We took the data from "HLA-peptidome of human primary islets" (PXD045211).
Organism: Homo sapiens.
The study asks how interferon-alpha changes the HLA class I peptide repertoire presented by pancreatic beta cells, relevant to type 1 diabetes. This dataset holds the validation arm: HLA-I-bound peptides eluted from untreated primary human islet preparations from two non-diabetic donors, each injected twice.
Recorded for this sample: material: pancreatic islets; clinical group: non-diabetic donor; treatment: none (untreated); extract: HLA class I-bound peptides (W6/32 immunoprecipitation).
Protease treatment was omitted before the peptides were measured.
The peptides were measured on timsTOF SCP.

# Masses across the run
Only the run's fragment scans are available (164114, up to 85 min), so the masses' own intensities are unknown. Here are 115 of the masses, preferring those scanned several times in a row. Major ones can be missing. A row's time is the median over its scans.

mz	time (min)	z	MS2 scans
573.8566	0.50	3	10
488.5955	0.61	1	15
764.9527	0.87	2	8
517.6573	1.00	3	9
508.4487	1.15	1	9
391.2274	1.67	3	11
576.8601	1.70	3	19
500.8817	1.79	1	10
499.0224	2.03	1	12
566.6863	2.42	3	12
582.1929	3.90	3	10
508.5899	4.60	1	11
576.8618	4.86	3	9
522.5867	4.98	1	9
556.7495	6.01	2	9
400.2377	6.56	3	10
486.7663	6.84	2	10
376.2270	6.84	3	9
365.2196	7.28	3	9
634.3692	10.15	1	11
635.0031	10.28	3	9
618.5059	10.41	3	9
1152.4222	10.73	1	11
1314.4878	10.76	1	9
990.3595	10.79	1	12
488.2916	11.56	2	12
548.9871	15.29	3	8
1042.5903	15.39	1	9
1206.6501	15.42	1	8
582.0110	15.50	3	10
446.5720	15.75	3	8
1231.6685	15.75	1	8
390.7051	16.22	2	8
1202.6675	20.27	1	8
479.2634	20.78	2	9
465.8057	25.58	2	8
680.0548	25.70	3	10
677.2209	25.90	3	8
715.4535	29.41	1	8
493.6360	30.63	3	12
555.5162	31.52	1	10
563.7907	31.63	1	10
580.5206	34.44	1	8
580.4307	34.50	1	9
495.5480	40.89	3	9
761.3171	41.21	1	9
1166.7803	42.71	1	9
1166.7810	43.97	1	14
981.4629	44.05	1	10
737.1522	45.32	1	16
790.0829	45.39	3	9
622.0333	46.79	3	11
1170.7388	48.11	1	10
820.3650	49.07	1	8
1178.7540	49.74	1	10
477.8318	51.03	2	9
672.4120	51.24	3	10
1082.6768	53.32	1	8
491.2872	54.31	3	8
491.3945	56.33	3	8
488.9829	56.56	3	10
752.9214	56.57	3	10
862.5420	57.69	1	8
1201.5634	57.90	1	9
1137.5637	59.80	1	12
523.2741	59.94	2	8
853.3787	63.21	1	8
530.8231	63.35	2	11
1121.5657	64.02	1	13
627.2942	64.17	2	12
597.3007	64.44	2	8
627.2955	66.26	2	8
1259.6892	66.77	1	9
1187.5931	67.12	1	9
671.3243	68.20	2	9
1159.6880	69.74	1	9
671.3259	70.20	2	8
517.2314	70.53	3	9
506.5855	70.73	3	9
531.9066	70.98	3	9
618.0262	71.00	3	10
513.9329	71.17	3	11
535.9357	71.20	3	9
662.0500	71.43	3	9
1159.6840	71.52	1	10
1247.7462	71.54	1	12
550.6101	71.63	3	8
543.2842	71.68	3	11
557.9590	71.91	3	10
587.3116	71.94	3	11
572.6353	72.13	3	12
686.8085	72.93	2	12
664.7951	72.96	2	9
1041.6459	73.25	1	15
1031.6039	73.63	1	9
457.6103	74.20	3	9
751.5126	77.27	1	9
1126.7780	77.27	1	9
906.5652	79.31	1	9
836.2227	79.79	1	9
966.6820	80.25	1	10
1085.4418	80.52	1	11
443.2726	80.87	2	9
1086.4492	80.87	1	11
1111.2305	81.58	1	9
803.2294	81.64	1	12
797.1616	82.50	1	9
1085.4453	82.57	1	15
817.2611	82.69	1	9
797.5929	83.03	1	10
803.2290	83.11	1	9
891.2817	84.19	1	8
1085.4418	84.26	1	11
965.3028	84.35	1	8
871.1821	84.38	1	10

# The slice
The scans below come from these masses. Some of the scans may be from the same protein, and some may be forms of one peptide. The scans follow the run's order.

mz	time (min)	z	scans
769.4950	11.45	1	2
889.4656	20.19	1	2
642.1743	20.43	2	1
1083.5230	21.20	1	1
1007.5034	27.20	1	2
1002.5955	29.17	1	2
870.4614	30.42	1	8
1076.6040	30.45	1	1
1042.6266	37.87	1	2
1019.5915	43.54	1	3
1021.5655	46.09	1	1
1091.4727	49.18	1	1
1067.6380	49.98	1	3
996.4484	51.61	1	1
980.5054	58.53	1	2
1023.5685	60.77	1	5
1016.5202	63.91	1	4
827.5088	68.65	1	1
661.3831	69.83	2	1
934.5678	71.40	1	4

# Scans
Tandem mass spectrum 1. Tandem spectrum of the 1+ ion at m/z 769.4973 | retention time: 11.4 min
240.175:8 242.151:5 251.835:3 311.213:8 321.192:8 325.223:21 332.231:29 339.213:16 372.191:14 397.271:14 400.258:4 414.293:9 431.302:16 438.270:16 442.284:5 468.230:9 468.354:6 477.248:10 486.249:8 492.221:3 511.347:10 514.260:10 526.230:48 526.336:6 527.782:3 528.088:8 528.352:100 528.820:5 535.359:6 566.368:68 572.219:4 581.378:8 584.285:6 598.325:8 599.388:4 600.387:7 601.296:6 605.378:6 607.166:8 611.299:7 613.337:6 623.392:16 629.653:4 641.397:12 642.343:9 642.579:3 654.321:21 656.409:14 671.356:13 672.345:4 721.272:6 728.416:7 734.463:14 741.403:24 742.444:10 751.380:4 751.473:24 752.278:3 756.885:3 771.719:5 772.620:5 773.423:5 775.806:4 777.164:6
Explained peaks: y3 +KGK at 332.231, y4 +V at 431.302, y5 +P at 528.352, y6 +A at 599.388, y7 +G at 656.409, b3 +LGA at 242.151, b5 +PV at 438.270, b6 +K at 566.368, b7 +G at 623.392, b4-H2O at 321.192, b7-H2O at 605.378, parent-H2O at 751.473, internal-PVK at 325.223
Peptide: LGAPVKGK [almost certain, 99%]
From: Probable ATP-dependent RNA helicase DDX56 (DDX56, Q9NY93)

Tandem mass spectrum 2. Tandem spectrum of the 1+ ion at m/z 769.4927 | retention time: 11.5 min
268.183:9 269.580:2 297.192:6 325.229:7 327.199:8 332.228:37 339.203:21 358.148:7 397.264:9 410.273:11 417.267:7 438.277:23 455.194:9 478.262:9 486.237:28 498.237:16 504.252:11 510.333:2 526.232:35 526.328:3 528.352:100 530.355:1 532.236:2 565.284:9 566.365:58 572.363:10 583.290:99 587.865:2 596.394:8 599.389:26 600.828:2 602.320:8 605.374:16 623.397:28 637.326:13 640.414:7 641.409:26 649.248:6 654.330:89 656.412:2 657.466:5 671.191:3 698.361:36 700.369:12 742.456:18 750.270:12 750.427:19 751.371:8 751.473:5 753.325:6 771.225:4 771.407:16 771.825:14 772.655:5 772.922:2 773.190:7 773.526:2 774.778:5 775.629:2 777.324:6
The same precursor as scan 1 and at about the same time. Shared peaks include that scan's b5, b6, b7, y3, y5, y6 and y7.
Explained peaks: y3 +KGK at 332.228, y5 +PV at 528.352, y6 +A at 599.389, y7 +G at 656.412, b4 at 339.203, b5 +V at 438.277, b6 +K at 566.365, b7 +G at 623.397, b7-H2O at 605.374, a5 at 410.273, parent-H2O at 751.473, internal-PVK at 325.229
Peptide: LGAPVKGK [almost certain, 99%]
From: Probable ATP-dependent RNA helicase DDX56 (DDX56, Q9NY93)

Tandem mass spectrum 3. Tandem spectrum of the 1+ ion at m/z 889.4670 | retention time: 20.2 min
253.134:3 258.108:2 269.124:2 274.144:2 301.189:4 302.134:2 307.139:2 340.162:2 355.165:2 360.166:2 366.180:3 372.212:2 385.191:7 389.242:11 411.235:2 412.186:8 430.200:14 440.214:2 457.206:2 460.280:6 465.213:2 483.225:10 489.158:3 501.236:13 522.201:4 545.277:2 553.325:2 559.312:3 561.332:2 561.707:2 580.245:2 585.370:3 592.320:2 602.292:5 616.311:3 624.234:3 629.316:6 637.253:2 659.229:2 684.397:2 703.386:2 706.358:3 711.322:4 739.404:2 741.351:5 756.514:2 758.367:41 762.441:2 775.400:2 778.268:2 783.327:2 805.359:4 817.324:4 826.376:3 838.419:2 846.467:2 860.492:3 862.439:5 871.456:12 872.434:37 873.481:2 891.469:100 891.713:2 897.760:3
Explained peaks: y3 +KEI at 389.242, y4 +A at 460.280, y5 +T at 561.332, y7 +AA at 703.386, b3 +DAA at 258.108, b5 +AT at 430.200, b6 +A at 501.236, b7 +K at 629.316, b8 +E at 758.367, b5-H2O at 412.186, b6-H2O at 483.225, b8-NH3 at 741.351, parent-H2O at 871.456, parent-NH3 at 872.434, internal-TAK at 301.189
Peptide: DAAATAKEI [highly likely, 90%]
From: CAP-Gly domain-containing linker protein 4 (CLIP4, Q8N3C7)

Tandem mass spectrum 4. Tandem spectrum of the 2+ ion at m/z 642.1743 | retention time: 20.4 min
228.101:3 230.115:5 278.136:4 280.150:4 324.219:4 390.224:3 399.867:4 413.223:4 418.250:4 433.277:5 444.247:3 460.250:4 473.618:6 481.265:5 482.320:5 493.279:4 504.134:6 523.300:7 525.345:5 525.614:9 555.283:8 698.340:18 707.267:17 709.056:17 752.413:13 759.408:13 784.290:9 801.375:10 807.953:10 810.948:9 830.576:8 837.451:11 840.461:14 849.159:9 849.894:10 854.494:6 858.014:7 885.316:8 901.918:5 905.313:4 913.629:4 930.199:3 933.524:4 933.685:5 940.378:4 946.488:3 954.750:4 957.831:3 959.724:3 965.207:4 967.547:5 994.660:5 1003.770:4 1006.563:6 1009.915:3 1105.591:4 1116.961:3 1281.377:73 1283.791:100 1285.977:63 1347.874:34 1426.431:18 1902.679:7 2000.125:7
Explained peaks: no ion series assigned
Peptide: no confident match

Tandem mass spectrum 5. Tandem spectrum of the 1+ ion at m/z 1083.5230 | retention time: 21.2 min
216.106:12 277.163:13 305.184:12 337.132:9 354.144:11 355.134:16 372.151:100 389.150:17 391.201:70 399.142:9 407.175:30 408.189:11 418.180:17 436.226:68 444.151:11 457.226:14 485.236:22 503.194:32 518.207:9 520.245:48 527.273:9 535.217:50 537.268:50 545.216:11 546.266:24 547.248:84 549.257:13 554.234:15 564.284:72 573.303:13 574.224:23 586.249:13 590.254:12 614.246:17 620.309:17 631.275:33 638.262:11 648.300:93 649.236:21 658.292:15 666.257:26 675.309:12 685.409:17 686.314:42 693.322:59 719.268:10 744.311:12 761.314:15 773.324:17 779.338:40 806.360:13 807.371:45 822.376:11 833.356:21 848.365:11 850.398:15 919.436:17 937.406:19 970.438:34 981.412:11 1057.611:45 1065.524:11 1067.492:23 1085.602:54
Explained peaks: y3 +ASK at 305.184, y4 +M at 436.226, y5 +Q at 564.284, y6 +E at 693.322, y7 +N at 807.371, y8 +Y at 970.438, b3 +IYN at 391.201, b4 +E at 520.245, b5 +Q at 648.300, b6 +M at 779.338, b8 +AS at 937.406, y5-H2O at 546.266, y6-H2O at 675.309, b5-NH3 at 631.275, b7-NH3 at 833.356, a5 at 620.309, parent-H2O at 1065.524, internal-NEQ-H2O at 354.144, internal-NEQ at 372.151, internal-EQM at 389.150, internal-QMAS at 418.180, internal-NEQM at 503.194, internal-YNEQ at 535.217
Peptide: IYNEQMASK [almost certain, 99%]
From: Thiol S-methyltransferase TMT1A (TMT1A, Q9H8H3)

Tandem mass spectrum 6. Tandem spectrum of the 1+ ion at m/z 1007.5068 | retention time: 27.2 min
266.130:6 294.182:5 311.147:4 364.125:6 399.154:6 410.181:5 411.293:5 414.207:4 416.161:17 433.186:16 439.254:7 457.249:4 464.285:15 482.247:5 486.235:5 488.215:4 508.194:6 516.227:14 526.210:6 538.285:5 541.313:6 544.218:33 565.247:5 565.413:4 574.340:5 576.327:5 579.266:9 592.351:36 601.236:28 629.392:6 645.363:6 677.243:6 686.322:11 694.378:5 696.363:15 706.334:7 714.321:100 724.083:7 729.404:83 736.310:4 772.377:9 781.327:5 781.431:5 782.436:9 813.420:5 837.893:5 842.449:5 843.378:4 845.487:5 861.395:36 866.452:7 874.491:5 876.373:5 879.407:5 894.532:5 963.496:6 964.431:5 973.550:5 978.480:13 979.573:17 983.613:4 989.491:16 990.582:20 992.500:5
Explained peaks: y2 +FK at 294.182, y4 +GI at 464.285, y5 +Q at 592.351, y6 +H at 729.404, b3 +YDH at 416.161, b4 +Q at 544.218, b5 +G at 601.236, b6 +I at 714.321, b7 +F at 861.395, b4-H2O at 526.210, b7-H2O at 843.378, a4 at 516.227, a6 at 686.322, parent-H2O at 989.491, internal-HQ at 266.130
Peptide: YDHQGIFK [almost certain, 99%]
From: Dehydrodolichyl diphosphate synthase complex subunit NUS1 (NUS1, Q96E22)

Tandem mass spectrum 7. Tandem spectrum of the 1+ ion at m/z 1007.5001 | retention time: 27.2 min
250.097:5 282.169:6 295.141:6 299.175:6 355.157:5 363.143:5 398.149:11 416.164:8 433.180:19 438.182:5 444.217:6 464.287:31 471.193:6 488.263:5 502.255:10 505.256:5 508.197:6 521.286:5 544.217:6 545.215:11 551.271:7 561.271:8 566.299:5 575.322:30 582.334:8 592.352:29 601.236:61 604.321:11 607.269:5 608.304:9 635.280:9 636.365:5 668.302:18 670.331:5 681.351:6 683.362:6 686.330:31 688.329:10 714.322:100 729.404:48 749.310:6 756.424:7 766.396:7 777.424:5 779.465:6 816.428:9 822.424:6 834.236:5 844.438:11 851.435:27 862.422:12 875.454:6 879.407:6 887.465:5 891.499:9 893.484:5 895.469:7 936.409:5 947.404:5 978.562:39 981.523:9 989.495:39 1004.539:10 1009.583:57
The same precursor as scan 6 and at about the same time. Recurring here: that scan's b3, b4, b5, b6, y4, y5 and y6.
Explained peaks: y4 at 464.287, y5 +Q at 592.352, y6 +H at 729.404, y7 +D at 844.438, b3 +YDH at 416.164, b4 +Q at 544.217, b5 +G at 601.236, b6 +I at 714.322, y5-NH3 at 575.322, a6 at 686.330, parent-H2O at 989.495, internal-QGI at 299.175
Peptide: YDHQGIFK [almost certain, 99%]
From: Dehydrodolichyl diphosphate synthase complex subunit NUS1 (NUS1, Q96E22)

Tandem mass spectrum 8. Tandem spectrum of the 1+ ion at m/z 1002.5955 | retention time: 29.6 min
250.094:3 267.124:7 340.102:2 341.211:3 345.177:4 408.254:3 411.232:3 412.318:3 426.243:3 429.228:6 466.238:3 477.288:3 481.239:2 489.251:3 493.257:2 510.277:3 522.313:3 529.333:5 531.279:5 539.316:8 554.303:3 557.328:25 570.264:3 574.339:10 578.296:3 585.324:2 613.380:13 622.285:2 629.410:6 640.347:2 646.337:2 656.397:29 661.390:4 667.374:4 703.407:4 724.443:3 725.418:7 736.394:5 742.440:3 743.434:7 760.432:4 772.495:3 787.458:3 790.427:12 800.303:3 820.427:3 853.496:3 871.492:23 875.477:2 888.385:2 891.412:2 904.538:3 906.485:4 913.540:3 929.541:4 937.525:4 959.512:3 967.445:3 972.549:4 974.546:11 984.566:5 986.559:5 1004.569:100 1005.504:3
Explained peaks: y5 at 574.339, y6 +E at 703.407, y7 +S at 790.427, b4 at 429.228, b5 +K at 557.328, b6 +V at 656.397, b7 +S at 743.434, b8 +Q at 871.492, b4-H2O at 411.232, b5-H2O at 539.316, b7-H2O at 725.418, b8-H2O at 853.496, a5 at 529.333, parent-H2O at 984.566, internal-SEK at 345.177
Peptide: VLSEKVSQL [almost certain, 99%]
From: Dolichyl-diphosphooligosaccharide--protein glycosyltransferase subunit MAGT1 (MAGT1, Q9H0U3)

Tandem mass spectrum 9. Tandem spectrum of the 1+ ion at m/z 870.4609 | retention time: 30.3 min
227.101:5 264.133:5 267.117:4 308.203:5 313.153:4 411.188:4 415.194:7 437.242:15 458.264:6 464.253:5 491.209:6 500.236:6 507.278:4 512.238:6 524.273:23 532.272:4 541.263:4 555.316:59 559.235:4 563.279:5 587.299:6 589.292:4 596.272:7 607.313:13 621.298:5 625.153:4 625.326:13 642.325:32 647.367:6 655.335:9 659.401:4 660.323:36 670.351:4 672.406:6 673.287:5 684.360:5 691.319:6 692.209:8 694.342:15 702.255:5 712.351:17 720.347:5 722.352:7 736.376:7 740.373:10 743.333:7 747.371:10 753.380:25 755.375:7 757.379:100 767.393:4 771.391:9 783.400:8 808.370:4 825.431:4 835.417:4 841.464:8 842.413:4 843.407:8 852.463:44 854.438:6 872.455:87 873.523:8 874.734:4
Explained peaks: y5 at 563.279, y6 +P at 660.323, y7 +P at 757.379, b3 +LPP at 308.203, b4 +E at 437.242, b5 +S at 524.273, b6 +T at 625.326, b7 +Q at 753.380, y6-H2O at 642.325, b6-H2O at 607.313, parent-H2O at 852.463, internal-PE at 227.101, internal-PPES at 411.188, internal-PPEST at 512.238
Peptide: LPPESTQV [almost certain, 99%]
From: Deoxyhypusine synthase (DHPS, P49366)

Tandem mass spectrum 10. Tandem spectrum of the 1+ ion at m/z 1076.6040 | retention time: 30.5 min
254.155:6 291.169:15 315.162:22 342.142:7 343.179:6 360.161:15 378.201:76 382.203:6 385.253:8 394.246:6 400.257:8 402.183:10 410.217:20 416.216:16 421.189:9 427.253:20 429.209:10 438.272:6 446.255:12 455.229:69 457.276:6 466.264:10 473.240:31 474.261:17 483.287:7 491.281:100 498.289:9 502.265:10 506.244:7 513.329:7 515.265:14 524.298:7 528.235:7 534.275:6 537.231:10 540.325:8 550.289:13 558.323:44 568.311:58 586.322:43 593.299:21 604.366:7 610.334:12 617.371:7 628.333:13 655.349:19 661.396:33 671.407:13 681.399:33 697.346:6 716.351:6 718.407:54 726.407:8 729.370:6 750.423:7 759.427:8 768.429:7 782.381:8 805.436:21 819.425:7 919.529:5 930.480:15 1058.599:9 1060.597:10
Explained peaks: y3 +SGK at 291.169, y4 +S at 378.201, y5 +L at 491.281, y6 +I at 604.366, y7 +G at 661.396, y8 +G at 718.407, y9 +S at 805.436, b5 at 416.216, b6 +G at 473.240, b7 +I at 586.322, b11 at 930.480, b6-H2O at 455.229, b7-H2O at 568.311, b8-H2O at 681.399, b9-H2O at 768.429, a7 at 558.323, parent-H2O at 1058.599, internal-LSGG at 315.162
Peptide: GTLSGGILSSGK [almost certain, 99%]
From: E3 ubiquitin-protein ligase RNF19B (RNF19B, Q6ZMZ0)

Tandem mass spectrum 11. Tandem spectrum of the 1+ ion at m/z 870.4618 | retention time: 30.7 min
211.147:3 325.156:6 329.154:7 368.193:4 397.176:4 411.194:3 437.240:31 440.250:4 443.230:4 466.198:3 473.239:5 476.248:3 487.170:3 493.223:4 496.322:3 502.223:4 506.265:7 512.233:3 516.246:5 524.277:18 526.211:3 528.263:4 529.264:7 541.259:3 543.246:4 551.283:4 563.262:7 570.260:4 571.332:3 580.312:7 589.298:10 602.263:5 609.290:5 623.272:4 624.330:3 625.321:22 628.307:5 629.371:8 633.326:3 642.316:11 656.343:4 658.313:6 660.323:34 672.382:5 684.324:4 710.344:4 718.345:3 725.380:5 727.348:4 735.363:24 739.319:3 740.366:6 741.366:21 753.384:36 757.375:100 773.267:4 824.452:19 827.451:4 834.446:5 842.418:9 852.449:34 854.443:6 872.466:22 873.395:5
The same precursor as scan 9 and at about the same time. The peaks in common include scan 9's b4, b5, b6, b7, y6 and y7.
Explained peaks: y5 at 563.262, y6 +P at 660.323, y7 +P at 757.375, b2 +LP at 211.147, b4 +PE at 437.240, b5 +S at 524.277, b6 +T at 625.321, b7 +Q at 753.384, y6-H2O at 642.316, y7-NH3 at 740.366, b5-H2O at 506.265, b7-H2O at 735.363, a7 at 725.380, parent-H2O at 852.449, internal-PPES at 411.194, internal-PPEST at 512.233, internal-PESTQ at 543.246
Peptide: LPPESTQV [almost certain, 99%]
From: Deoxyhypusine synthase (DHPS, P49366)

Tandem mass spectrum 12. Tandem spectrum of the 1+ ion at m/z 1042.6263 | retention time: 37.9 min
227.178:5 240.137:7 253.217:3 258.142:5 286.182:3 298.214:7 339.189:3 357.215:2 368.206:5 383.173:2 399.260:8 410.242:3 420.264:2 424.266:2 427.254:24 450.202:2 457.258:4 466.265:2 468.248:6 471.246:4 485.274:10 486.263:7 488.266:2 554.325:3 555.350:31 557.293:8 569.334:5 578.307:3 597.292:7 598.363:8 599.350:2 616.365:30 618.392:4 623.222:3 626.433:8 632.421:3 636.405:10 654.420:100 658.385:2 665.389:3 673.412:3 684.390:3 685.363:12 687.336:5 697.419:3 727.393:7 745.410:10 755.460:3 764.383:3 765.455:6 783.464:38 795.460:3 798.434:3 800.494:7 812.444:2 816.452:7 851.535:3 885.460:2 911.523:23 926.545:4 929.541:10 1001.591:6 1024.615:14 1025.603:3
Explained peaks: y4 at 488.266, y5 +K at 616.365, y6 +E at 745.410, y7 +A at 816.452, y8 +L at 929.541, b2 +LL at 227.178, b3 +A at 298.214, b4 +E at 427.254, b5 +K at 555.350, b6 +V at 654.420, b7 +E at 783.464, b8 +Q at 911.523, y4-NH3 at 471.246, y5-H2O at 598.363, y5-NH3 at 599.350, y6-H2O at 727.393, y7-H2O at 798.434, b6-H2O at 636.405, b7-H2O at 765.455, a4 at 399.260, a6 at 626.433, a7 at 755.460, parent-H2O at 1024.615, parent-NH3 at 1025.603, internal-EK-H2O at 240.137, internal-EK at 258.142, internal-EKV at 357.215, internal-KVEQ at 485.274, internal-EKVE at 486.263
Peptide: LLAEKVEQL [almost certain, 99%]
From: Dolichyl-diphosphooligosaccharide--protein glycosyltransferase subunit TUSC3 (TUSC3, Q13454)

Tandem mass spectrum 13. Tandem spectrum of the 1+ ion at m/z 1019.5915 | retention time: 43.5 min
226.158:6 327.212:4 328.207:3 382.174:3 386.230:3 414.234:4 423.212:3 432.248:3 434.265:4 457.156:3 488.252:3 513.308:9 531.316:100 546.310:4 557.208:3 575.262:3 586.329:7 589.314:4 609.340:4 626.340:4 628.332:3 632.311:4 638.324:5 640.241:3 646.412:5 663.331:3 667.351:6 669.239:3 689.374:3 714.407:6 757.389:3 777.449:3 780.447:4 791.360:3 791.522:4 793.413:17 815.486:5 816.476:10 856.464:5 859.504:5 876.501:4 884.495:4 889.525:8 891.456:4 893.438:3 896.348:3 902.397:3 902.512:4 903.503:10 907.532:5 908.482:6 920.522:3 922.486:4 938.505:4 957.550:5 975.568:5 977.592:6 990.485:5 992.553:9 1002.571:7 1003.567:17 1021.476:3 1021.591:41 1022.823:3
Explained peaks: y4 at 434.265, y5 +P at 531.316, y7 +FD at 793.413, b5 at 586.329, b6 +K at 714.407, b7 +T at 815.486, b8 +S at 902.512, y5-H2O at 513.308, y6-H2O at 628.332, b8-H2O at 884.495, parent-NH3 at 1002.571, internal-PKTS at 414.234, internal-FDPK at 488.252
Peptide: ILFDPKTSV [almost certain, 99%]
From: CAP-Gly domain-containing linker protein 4 (CLIP4, Q8N3C7)

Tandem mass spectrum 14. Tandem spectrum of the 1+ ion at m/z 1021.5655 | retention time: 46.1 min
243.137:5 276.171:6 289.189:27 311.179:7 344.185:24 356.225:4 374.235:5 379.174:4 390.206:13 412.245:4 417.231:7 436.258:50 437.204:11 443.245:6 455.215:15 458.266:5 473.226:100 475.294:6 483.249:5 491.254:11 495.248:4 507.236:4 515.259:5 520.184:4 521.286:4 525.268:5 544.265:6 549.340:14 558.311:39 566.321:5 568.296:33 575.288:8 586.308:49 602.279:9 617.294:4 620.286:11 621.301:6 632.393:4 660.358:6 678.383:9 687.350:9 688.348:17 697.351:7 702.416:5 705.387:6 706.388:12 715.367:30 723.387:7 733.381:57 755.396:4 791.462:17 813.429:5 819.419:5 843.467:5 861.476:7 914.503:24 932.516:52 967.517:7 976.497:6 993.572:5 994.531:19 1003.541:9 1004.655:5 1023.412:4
Explained peaks: y3 +KAA at 289.189, y4 +F at 436.258, y5 +L at 549.340, y6 +E at 678.383, y7 +L at 791.462, b3 +TEL at 344.185, b4 +E at 473.226, b5 +L at 586.308, b6 +F at 733.381, b7 +K at 861.476, b8 +A at 932.516, b4-H2O at 455.215, b5-H2O at 568.296, b6-H2O at 715.367, b7-H2O at 843.467, b8-H2O at 914.503, a5 at 558.311, a6 at 705.387, parent-H2O at 1003.541, internal-EL at 243.137, internal-FK at 276.171, internal-LEL at 356.225, internal-ELF at 390.206
Peptide: TELELFKAA [almost certain, 99%]
From: Kelch-like protein 9 (KLHL9, Q9P2J3)

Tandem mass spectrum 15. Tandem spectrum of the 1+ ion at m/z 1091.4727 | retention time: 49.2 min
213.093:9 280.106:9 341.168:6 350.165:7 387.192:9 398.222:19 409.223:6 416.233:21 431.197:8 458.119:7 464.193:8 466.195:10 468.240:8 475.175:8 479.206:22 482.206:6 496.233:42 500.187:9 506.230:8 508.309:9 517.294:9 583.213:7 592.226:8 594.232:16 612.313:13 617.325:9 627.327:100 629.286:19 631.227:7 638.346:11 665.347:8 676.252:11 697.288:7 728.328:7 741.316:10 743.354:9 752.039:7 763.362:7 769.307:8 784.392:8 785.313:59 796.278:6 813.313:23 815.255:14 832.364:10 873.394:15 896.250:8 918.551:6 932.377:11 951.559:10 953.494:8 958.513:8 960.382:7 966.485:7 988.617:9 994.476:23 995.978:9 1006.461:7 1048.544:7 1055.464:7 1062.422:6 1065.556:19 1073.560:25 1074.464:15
Explained peaks: y3 +HFL at 416.233, y5 +PN at 627.327, y7 +MD at 873.394, b6 at 676.252, b7 +H at 813.313, b8 +F at 960.382, y3-H2O at 398.222, b7-NH3 at 796.278, a7 at 785.313, a8 at 932.377, parent-NH3 at 1074.464, internal-DPNH at 464.193, internal-MMDP at 475.175, internal-PNHF at 496.233
Peptide: SMMDPNHFL [almost certain, 99%]
From: E3 ubiquitin-protein ligase UBR2 (UBR2, Q8IWV8)

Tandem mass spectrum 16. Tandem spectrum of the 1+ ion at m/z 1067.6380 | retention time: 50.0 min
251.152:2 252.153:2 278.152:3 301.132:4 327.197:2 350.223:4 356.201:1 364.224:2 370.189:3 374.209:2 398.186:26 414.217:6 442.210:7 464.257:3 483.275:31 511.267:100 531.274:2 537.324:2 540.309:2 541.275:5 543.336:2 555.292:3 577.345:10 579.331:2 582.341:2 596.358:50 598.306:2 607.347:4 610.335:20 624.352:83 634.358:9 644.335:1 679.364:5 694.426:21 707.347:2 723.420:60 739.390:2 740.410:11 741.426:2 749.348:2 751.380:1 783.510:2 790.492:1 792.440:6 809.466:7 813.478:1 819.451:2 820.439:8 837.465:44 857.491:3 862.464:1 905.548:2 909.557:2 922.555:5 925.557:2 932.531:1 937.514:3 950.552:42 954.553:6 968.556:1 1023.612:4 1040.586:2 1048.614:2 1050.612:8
Explained peaks: y6 at 694.426, y7 +Y at 857.491, y8 +P at 954.553, b3 +IPY at 374.209, b4 +H at 511.267, b5 +I at 624.352, b6 +V at 723.420, b7 +N at 837.465, b8 +I at 950.552, y8-NH3 at 937.514, b7-H2O at 819.451, b7-NH3 at 820.439, b8-H2O at 932.531, a4 at 483.275, a5 at 596.358, a7 at 809.466, a8 at 922.555, parent-NH3 at 1050.612, internal-HI at 251.152, internal-YH at 301.132, internal-HIV at 350.223, internal-PYH at 398.186, internal-YHI at 414.217, internal-HIVN at 464.257, internal-PYHIV at 610.335
Peptide: IPYHIVNIV [almost certain, 99%]
From: Serine--tRNA ligase, cytoplasmic (SARS1, P49591)

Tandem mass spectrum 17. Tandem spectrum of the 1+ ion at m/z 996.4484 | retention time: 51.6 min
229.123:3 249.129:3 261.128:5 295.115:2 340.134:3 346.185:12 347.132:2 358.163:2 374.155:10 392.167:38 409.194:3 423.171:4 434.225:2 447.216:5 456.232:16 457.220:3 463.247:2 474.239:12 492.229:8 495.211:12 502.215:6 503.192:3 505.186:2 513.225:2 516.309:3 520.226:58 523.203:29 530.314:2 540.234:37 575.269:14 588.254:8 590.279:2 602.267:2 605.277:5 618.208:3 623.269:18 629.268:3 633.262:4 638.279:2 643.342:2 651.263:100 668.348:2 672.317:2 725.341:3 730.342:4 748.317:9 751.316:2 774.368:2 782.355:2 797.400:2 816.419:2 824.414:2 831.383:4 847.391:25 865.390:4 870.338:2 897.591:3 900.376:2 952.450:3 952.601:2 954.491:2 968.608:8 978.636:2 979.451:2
Explained peaks: y2 +VM at 249.129, y3 +P at 346.185, y4 +Q at 474.239, y5 +M at 605.277, y7 +PY at 865.390, b3 +MPY at 392.167, b4 +M at 523.203, b5 +Q at 651.263, b6 +P at 748.317, b7 +V at 847.391, y4-H2O at 456.232, y4-NH3 at 457.220, y5-NH3 at 588.254, y6-NH3 at 751.316, b4-H2O at 505.186, b5-H2O at 633.262, a4 at 495.211, a5 at 623.269, internal-PY at 261.128, internal-YM at 295.115, internal-YMQ at 423.171, internal-PYMQ at 520.226
Peptide: MPYMQPVM [almost certain, 99%]
From: Kelch-like protein 9 (KLHL9, Q9P2J3) (or a close relative)

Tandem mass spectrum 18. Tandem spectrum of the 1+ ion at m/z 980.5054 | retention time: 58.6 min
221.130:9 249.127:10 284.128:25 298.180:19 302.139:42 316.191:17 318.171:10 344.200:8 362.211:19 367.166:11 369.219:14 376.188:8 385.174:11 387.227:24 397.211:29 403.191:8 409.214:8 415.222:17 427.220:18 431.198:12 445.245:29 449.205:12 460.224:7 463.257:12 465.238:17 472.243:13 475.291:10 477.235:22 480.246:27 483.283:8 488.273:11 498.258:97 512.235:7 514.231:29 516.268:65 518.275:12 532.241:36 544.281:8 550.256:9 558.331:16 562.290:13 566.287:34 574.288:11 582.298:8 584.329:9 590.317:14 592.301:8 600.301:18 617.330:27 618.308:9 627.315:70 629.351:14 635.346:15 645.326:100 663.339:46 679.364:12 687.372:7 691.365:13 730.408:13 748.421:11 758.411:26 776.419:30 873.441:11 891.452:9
Explained peaks: y3 +LDA at 318.171, y4 +F at 465.238, y5 +T at 566.287, y6 +L at 679.364, b3 +AET at 302.139, b4 +L at 415.222, b5 +T at 516.268, b6 +F at 663.339, b7 +L at 776.419, b8 +D at 891.452, b4-H2O at 397.211, b5-H2O at 498.258, b6-H2O at 645.326, b7-H2O at 758.411, b8-H2O at 873.441, a4 at 387.227, a5 at 488.273, a6 at 635.346, a7 at 748.421, internal-TF-CO at 221.130, internal-TF at 249.127, internal-TLT-H2O at 298.180, internal-TLT at 316.191, internal-LTF-H2O at 344.200, internal-LTF at 362.211, internal-FLD at 376.188, internal-TLTF at 463.257, internal-LTFL at 475.291, internal-TFLD at 477.235
Peptide: AETLTFLDA [almost certain, 99%]
From: Polypeptide N-acetylgalactosaminyltransferase 3 (GALNT3, Q14435)

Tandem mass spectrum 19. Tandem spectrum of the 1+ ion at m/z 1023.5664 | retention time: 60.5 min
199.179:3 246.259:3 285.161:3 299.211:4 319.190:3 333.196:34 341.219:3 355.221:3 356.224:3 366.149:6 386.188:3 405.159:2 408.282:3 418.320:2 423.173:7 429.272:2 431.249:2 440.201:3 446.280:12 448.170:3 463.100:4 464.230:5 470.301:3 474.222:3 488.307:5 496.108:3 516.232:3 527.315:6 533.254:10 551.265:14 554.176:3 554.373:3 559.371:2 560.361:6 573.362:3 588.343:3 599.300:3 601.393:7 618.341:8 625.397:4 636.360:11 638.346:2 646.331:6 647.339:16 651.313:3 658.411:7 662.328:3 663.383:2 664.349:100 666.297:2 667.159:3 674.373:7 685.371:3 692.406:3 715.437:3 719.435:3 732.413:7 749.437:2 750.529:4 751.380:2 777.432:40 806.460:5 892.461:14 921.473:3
Explained peaks: y5 at 601.393, y6 +G at 658.411, b3 +SMF at 366.149, b4 +G at 423.173, b5 +K at 551.265, b6 +L at 664.349, b7 +I at 777.432, b8 +D at 892.461, b4-H2O at 405.159, b5-H2O at 533.254, a6 at 636.360, a7 at 749.437, internal-GKL at 299.211, internal-FGK at 333.196, internal-FGKL at 446.280, internal-MFGK at 464.230, internal-KLID at 470.301
Peptide: SMFGKLIDL [almost certain, 99%]
From: Integrator complex subunit 14 (INTS14, Q96SY0)

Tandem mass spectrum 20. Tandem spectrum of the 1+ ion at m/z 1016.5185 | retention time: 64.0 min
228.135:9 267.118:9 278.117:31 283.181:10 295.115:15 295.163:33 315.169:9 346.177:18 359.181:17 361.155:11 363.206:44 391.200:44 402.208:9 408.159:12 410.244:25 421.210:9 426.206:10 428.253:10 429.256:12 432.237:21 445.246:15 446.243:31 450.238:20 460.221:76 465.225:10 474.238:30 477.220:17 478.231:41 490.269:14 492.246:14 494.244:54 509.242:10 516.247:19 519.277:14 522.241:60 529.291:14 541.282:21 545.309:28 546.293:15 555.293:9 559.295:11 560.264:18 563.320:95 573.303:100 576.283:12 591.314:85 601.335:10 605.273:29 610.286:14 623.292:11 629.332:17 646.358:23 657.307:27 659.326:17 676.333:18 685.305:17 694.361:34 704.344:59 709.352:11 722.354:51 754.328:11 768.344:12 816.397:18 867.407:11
Explained peaks: y2 +YI at 295.163, y3 +M at 426.206, y7 at 816.397, b4 at 421.210, b5 +G at 478.231, b6 +L at 591.314, b7 +M at 722.354, b5-H2O at 460.221, b6-H2O at 573.303, b7-H2O at 704.344, b8-H2O at 867.407, a5 at 450.238, a6 at 563.320, a7 at 694.361, internal-GGL at 228.135, internal-YGG at 278.117, internal-GGLM at 359.181, internal-YGGL at 391.200
Peptide: TVYGGLMYI [almost certain, 99%]
From: Kelch-like protein 9 (KLHL9, Q9P2J3)

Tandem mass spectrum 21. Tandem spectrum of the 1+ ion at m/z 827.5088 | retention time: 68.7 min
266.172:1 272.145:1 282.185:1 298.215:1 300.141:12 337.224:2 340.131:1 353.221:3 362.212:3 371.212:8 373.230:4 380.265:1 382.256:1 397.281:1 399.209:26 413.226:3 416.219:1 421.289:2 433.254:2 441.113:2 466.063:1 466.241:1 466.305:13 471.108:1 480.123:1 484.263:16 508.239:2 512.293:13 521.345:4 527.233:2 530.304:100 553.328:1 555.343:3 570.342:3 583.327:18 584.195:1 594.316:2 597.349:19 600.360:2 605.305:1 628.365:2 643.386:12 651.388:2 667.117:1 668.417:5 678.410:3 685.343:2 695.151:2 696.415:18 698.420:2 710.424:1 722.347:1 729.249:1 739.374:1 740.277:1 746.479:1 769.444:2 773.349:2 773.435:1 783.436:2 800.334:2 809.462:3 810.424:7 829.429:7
Explained peaks: y3 +MVI at 362.212, y4 +A at 433.254, y5 +P at 530.304, y6 +I at 643.386, b3 +IAI at 298.215, b5 +PA at 466.305, b6 +M at 597.349, b7 +V at 696.415, b7-H2O at 678.410, a7 at 668.417, internal-AIP at 282.185, internal-PAM at 300.141, internal-AIPA at 353.221, internal-PAMV at 399.209, internal-IPAM at 413.226
Peptide: IAIPAMVI [almost certain, 98%]
From: E3 ubiquitin-protein ligase RNF19B (RNF19B, Q6ZMZ0)

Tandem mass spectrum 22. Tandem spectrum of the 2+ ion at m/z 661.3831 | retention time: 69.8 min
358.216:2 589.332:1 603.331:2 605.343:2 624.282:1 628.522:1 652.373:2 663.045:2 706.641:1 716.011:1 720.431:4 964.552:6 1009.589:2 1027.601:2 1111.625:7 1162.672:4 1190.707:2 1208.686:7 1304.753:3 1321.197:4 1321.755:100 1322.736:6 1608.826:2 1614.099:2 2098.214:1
Explained peaks: y6 at 720.431, y8 +PF at 964.552, y9 +F at 1111.625, y10 +P at 1208.686, b3 +LPF at 358.216, b9 at 1027.601, b9-H2O at 1009.589, parent-H2O++ at 652.373, parent at 1321.755, internal-PSKLY at 589.332
Peptide: LPFPFPSKLYI [almost certain, 99%]
From: Integrator complex subunit 14 (INTS14, Q96SY0)

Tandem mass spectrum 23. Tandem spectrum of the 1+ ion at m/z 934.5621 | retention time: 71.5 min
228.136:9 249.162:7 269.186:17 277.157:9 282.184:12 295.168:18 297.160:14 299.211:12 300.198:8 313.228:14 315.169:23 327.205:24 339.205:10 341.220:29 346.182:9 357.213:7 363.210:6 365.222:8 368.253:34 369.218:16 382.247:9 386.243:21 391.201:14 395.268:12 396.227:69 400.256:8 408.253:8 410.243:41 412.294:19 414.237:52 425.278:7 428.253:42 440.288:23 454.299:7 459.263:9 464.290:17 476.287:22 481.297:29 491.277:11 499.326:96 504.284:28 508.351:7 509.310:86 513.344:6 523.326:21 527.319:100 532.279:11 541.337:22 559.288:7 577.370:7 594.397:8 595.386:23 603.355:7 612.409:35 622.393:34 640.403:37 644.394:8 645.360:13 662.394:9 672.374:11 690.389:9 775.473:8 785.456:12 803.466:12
Explained peaks: y2 +YL at 295.168, y3 +L at 408.253, b3 +SLV at 300.198, b4 +G at 357.213, b5 +G at 414.237, b6 +L at 527.319, b7 +L at 640.403, b8 +Y at 803.466, y2-H2O at 277.157, b4-H2O at 339.205, b5-H2O at 396.227, b6-H2O at 509.310, b7-H2O at 622.393, b8-H2O at 785.456, a5 at 386.243, a6 at 499.326, a7 at 612.409, a8 at 775.473, internal-GGL at 228.136, internal-LVGG at 327.205, internal-GGLL at 341.220
Peptide: SLVGGLLYL [almost certain, 98%]
From: Dolichyl-diphosphooligosaccharide--protein glycosyltransferase subunit TUSC3 (TUSC3, Q13454)

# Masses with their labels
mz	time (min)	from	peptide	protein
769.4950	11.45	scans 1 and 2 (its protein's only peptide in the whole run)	LGAPVKGK	DDX56 (rests on one peptide)
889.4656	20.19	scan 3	DAAATAKEI	CLIP4
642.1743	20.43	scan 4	unknown	-
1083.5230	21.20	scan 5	IYNEQMASK	TMT1A
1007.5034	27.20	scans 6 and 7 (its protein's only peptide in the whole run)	YDHQGIFK	NUS1 (rests on one peptide)
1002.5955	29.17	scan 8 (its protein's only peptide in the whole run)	VLSEKVSQL	MAGT1 (rests on one peptide)
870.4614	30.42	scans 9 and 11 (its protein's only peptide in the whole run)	LPPESTQV	DHPS (rests on one peptide)
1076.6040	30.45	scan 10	GTLSGGILSSGK	RNF19B
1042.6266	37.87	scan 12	LLAEKVEQL	TUSC3
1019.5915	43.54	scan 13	ILFDPKTSV	CLIP4
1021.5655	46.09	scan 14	TELELFKAA	KLHL9
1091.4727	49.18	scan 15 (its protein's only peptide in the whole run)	SMMDPNHFL	UBR2 (rests on one peptide)
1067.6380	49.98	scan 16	IPYHIVNIV	SARS1
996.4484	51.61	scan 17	MPYMQPVM	KLHL9 (or a close relative)
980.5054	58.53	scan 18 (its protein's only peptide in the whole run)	AETLTFLDA	GALNT3 (rests on one peptide)
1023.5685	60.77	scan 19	SMFGKLIDL	INTS14
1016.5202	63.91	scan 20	TVYGGLMYI	KLHL9
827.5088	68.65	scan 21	IAIPAMVI	RNF19B
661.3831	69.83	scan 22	LPFPFPSKLYI	INTS14
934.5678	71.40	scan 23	SLVGGLLYL	TUSC3

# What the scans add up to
- Scans 3 and 13: 2 peptides of CAP-Gly domain-containing linker protein 4 (CLIP4, Q8N3C7). These scans cover residues 59-67 and 239-247 of its 705 residues.
- Scans 10 and 21: 2 peptides of E3 ubiquitin-protein ligase RNF19B (RNF19B, Q6ZMZ0). These scans cover residues 367-374 and 522-533 of its 732 residues.
- Scans 12 and 23: 2 peptides of Dolichyl-diphosphooligosaccharide--protein glycosyltransferase subunit TUSC3 (TUSC3, Q13454). These scans cover residues 48-56 and 209-217 of its 348 residues.
- Scans 14, 17 and 20: 3 peptides of Kelch-like protein 9 (KLHL9, Q9P2J3). These scans cover residues 211-219, 279-286 and 442-450 of its 617 residues. 1 of the peptides could also come from a close relative.
- Scans 19 and 22: 2 peptides of Integrator complex subunit 14 (INTS14, Q96SY0). These scans cover residues 144-154 and 199-207 of its 518 residues.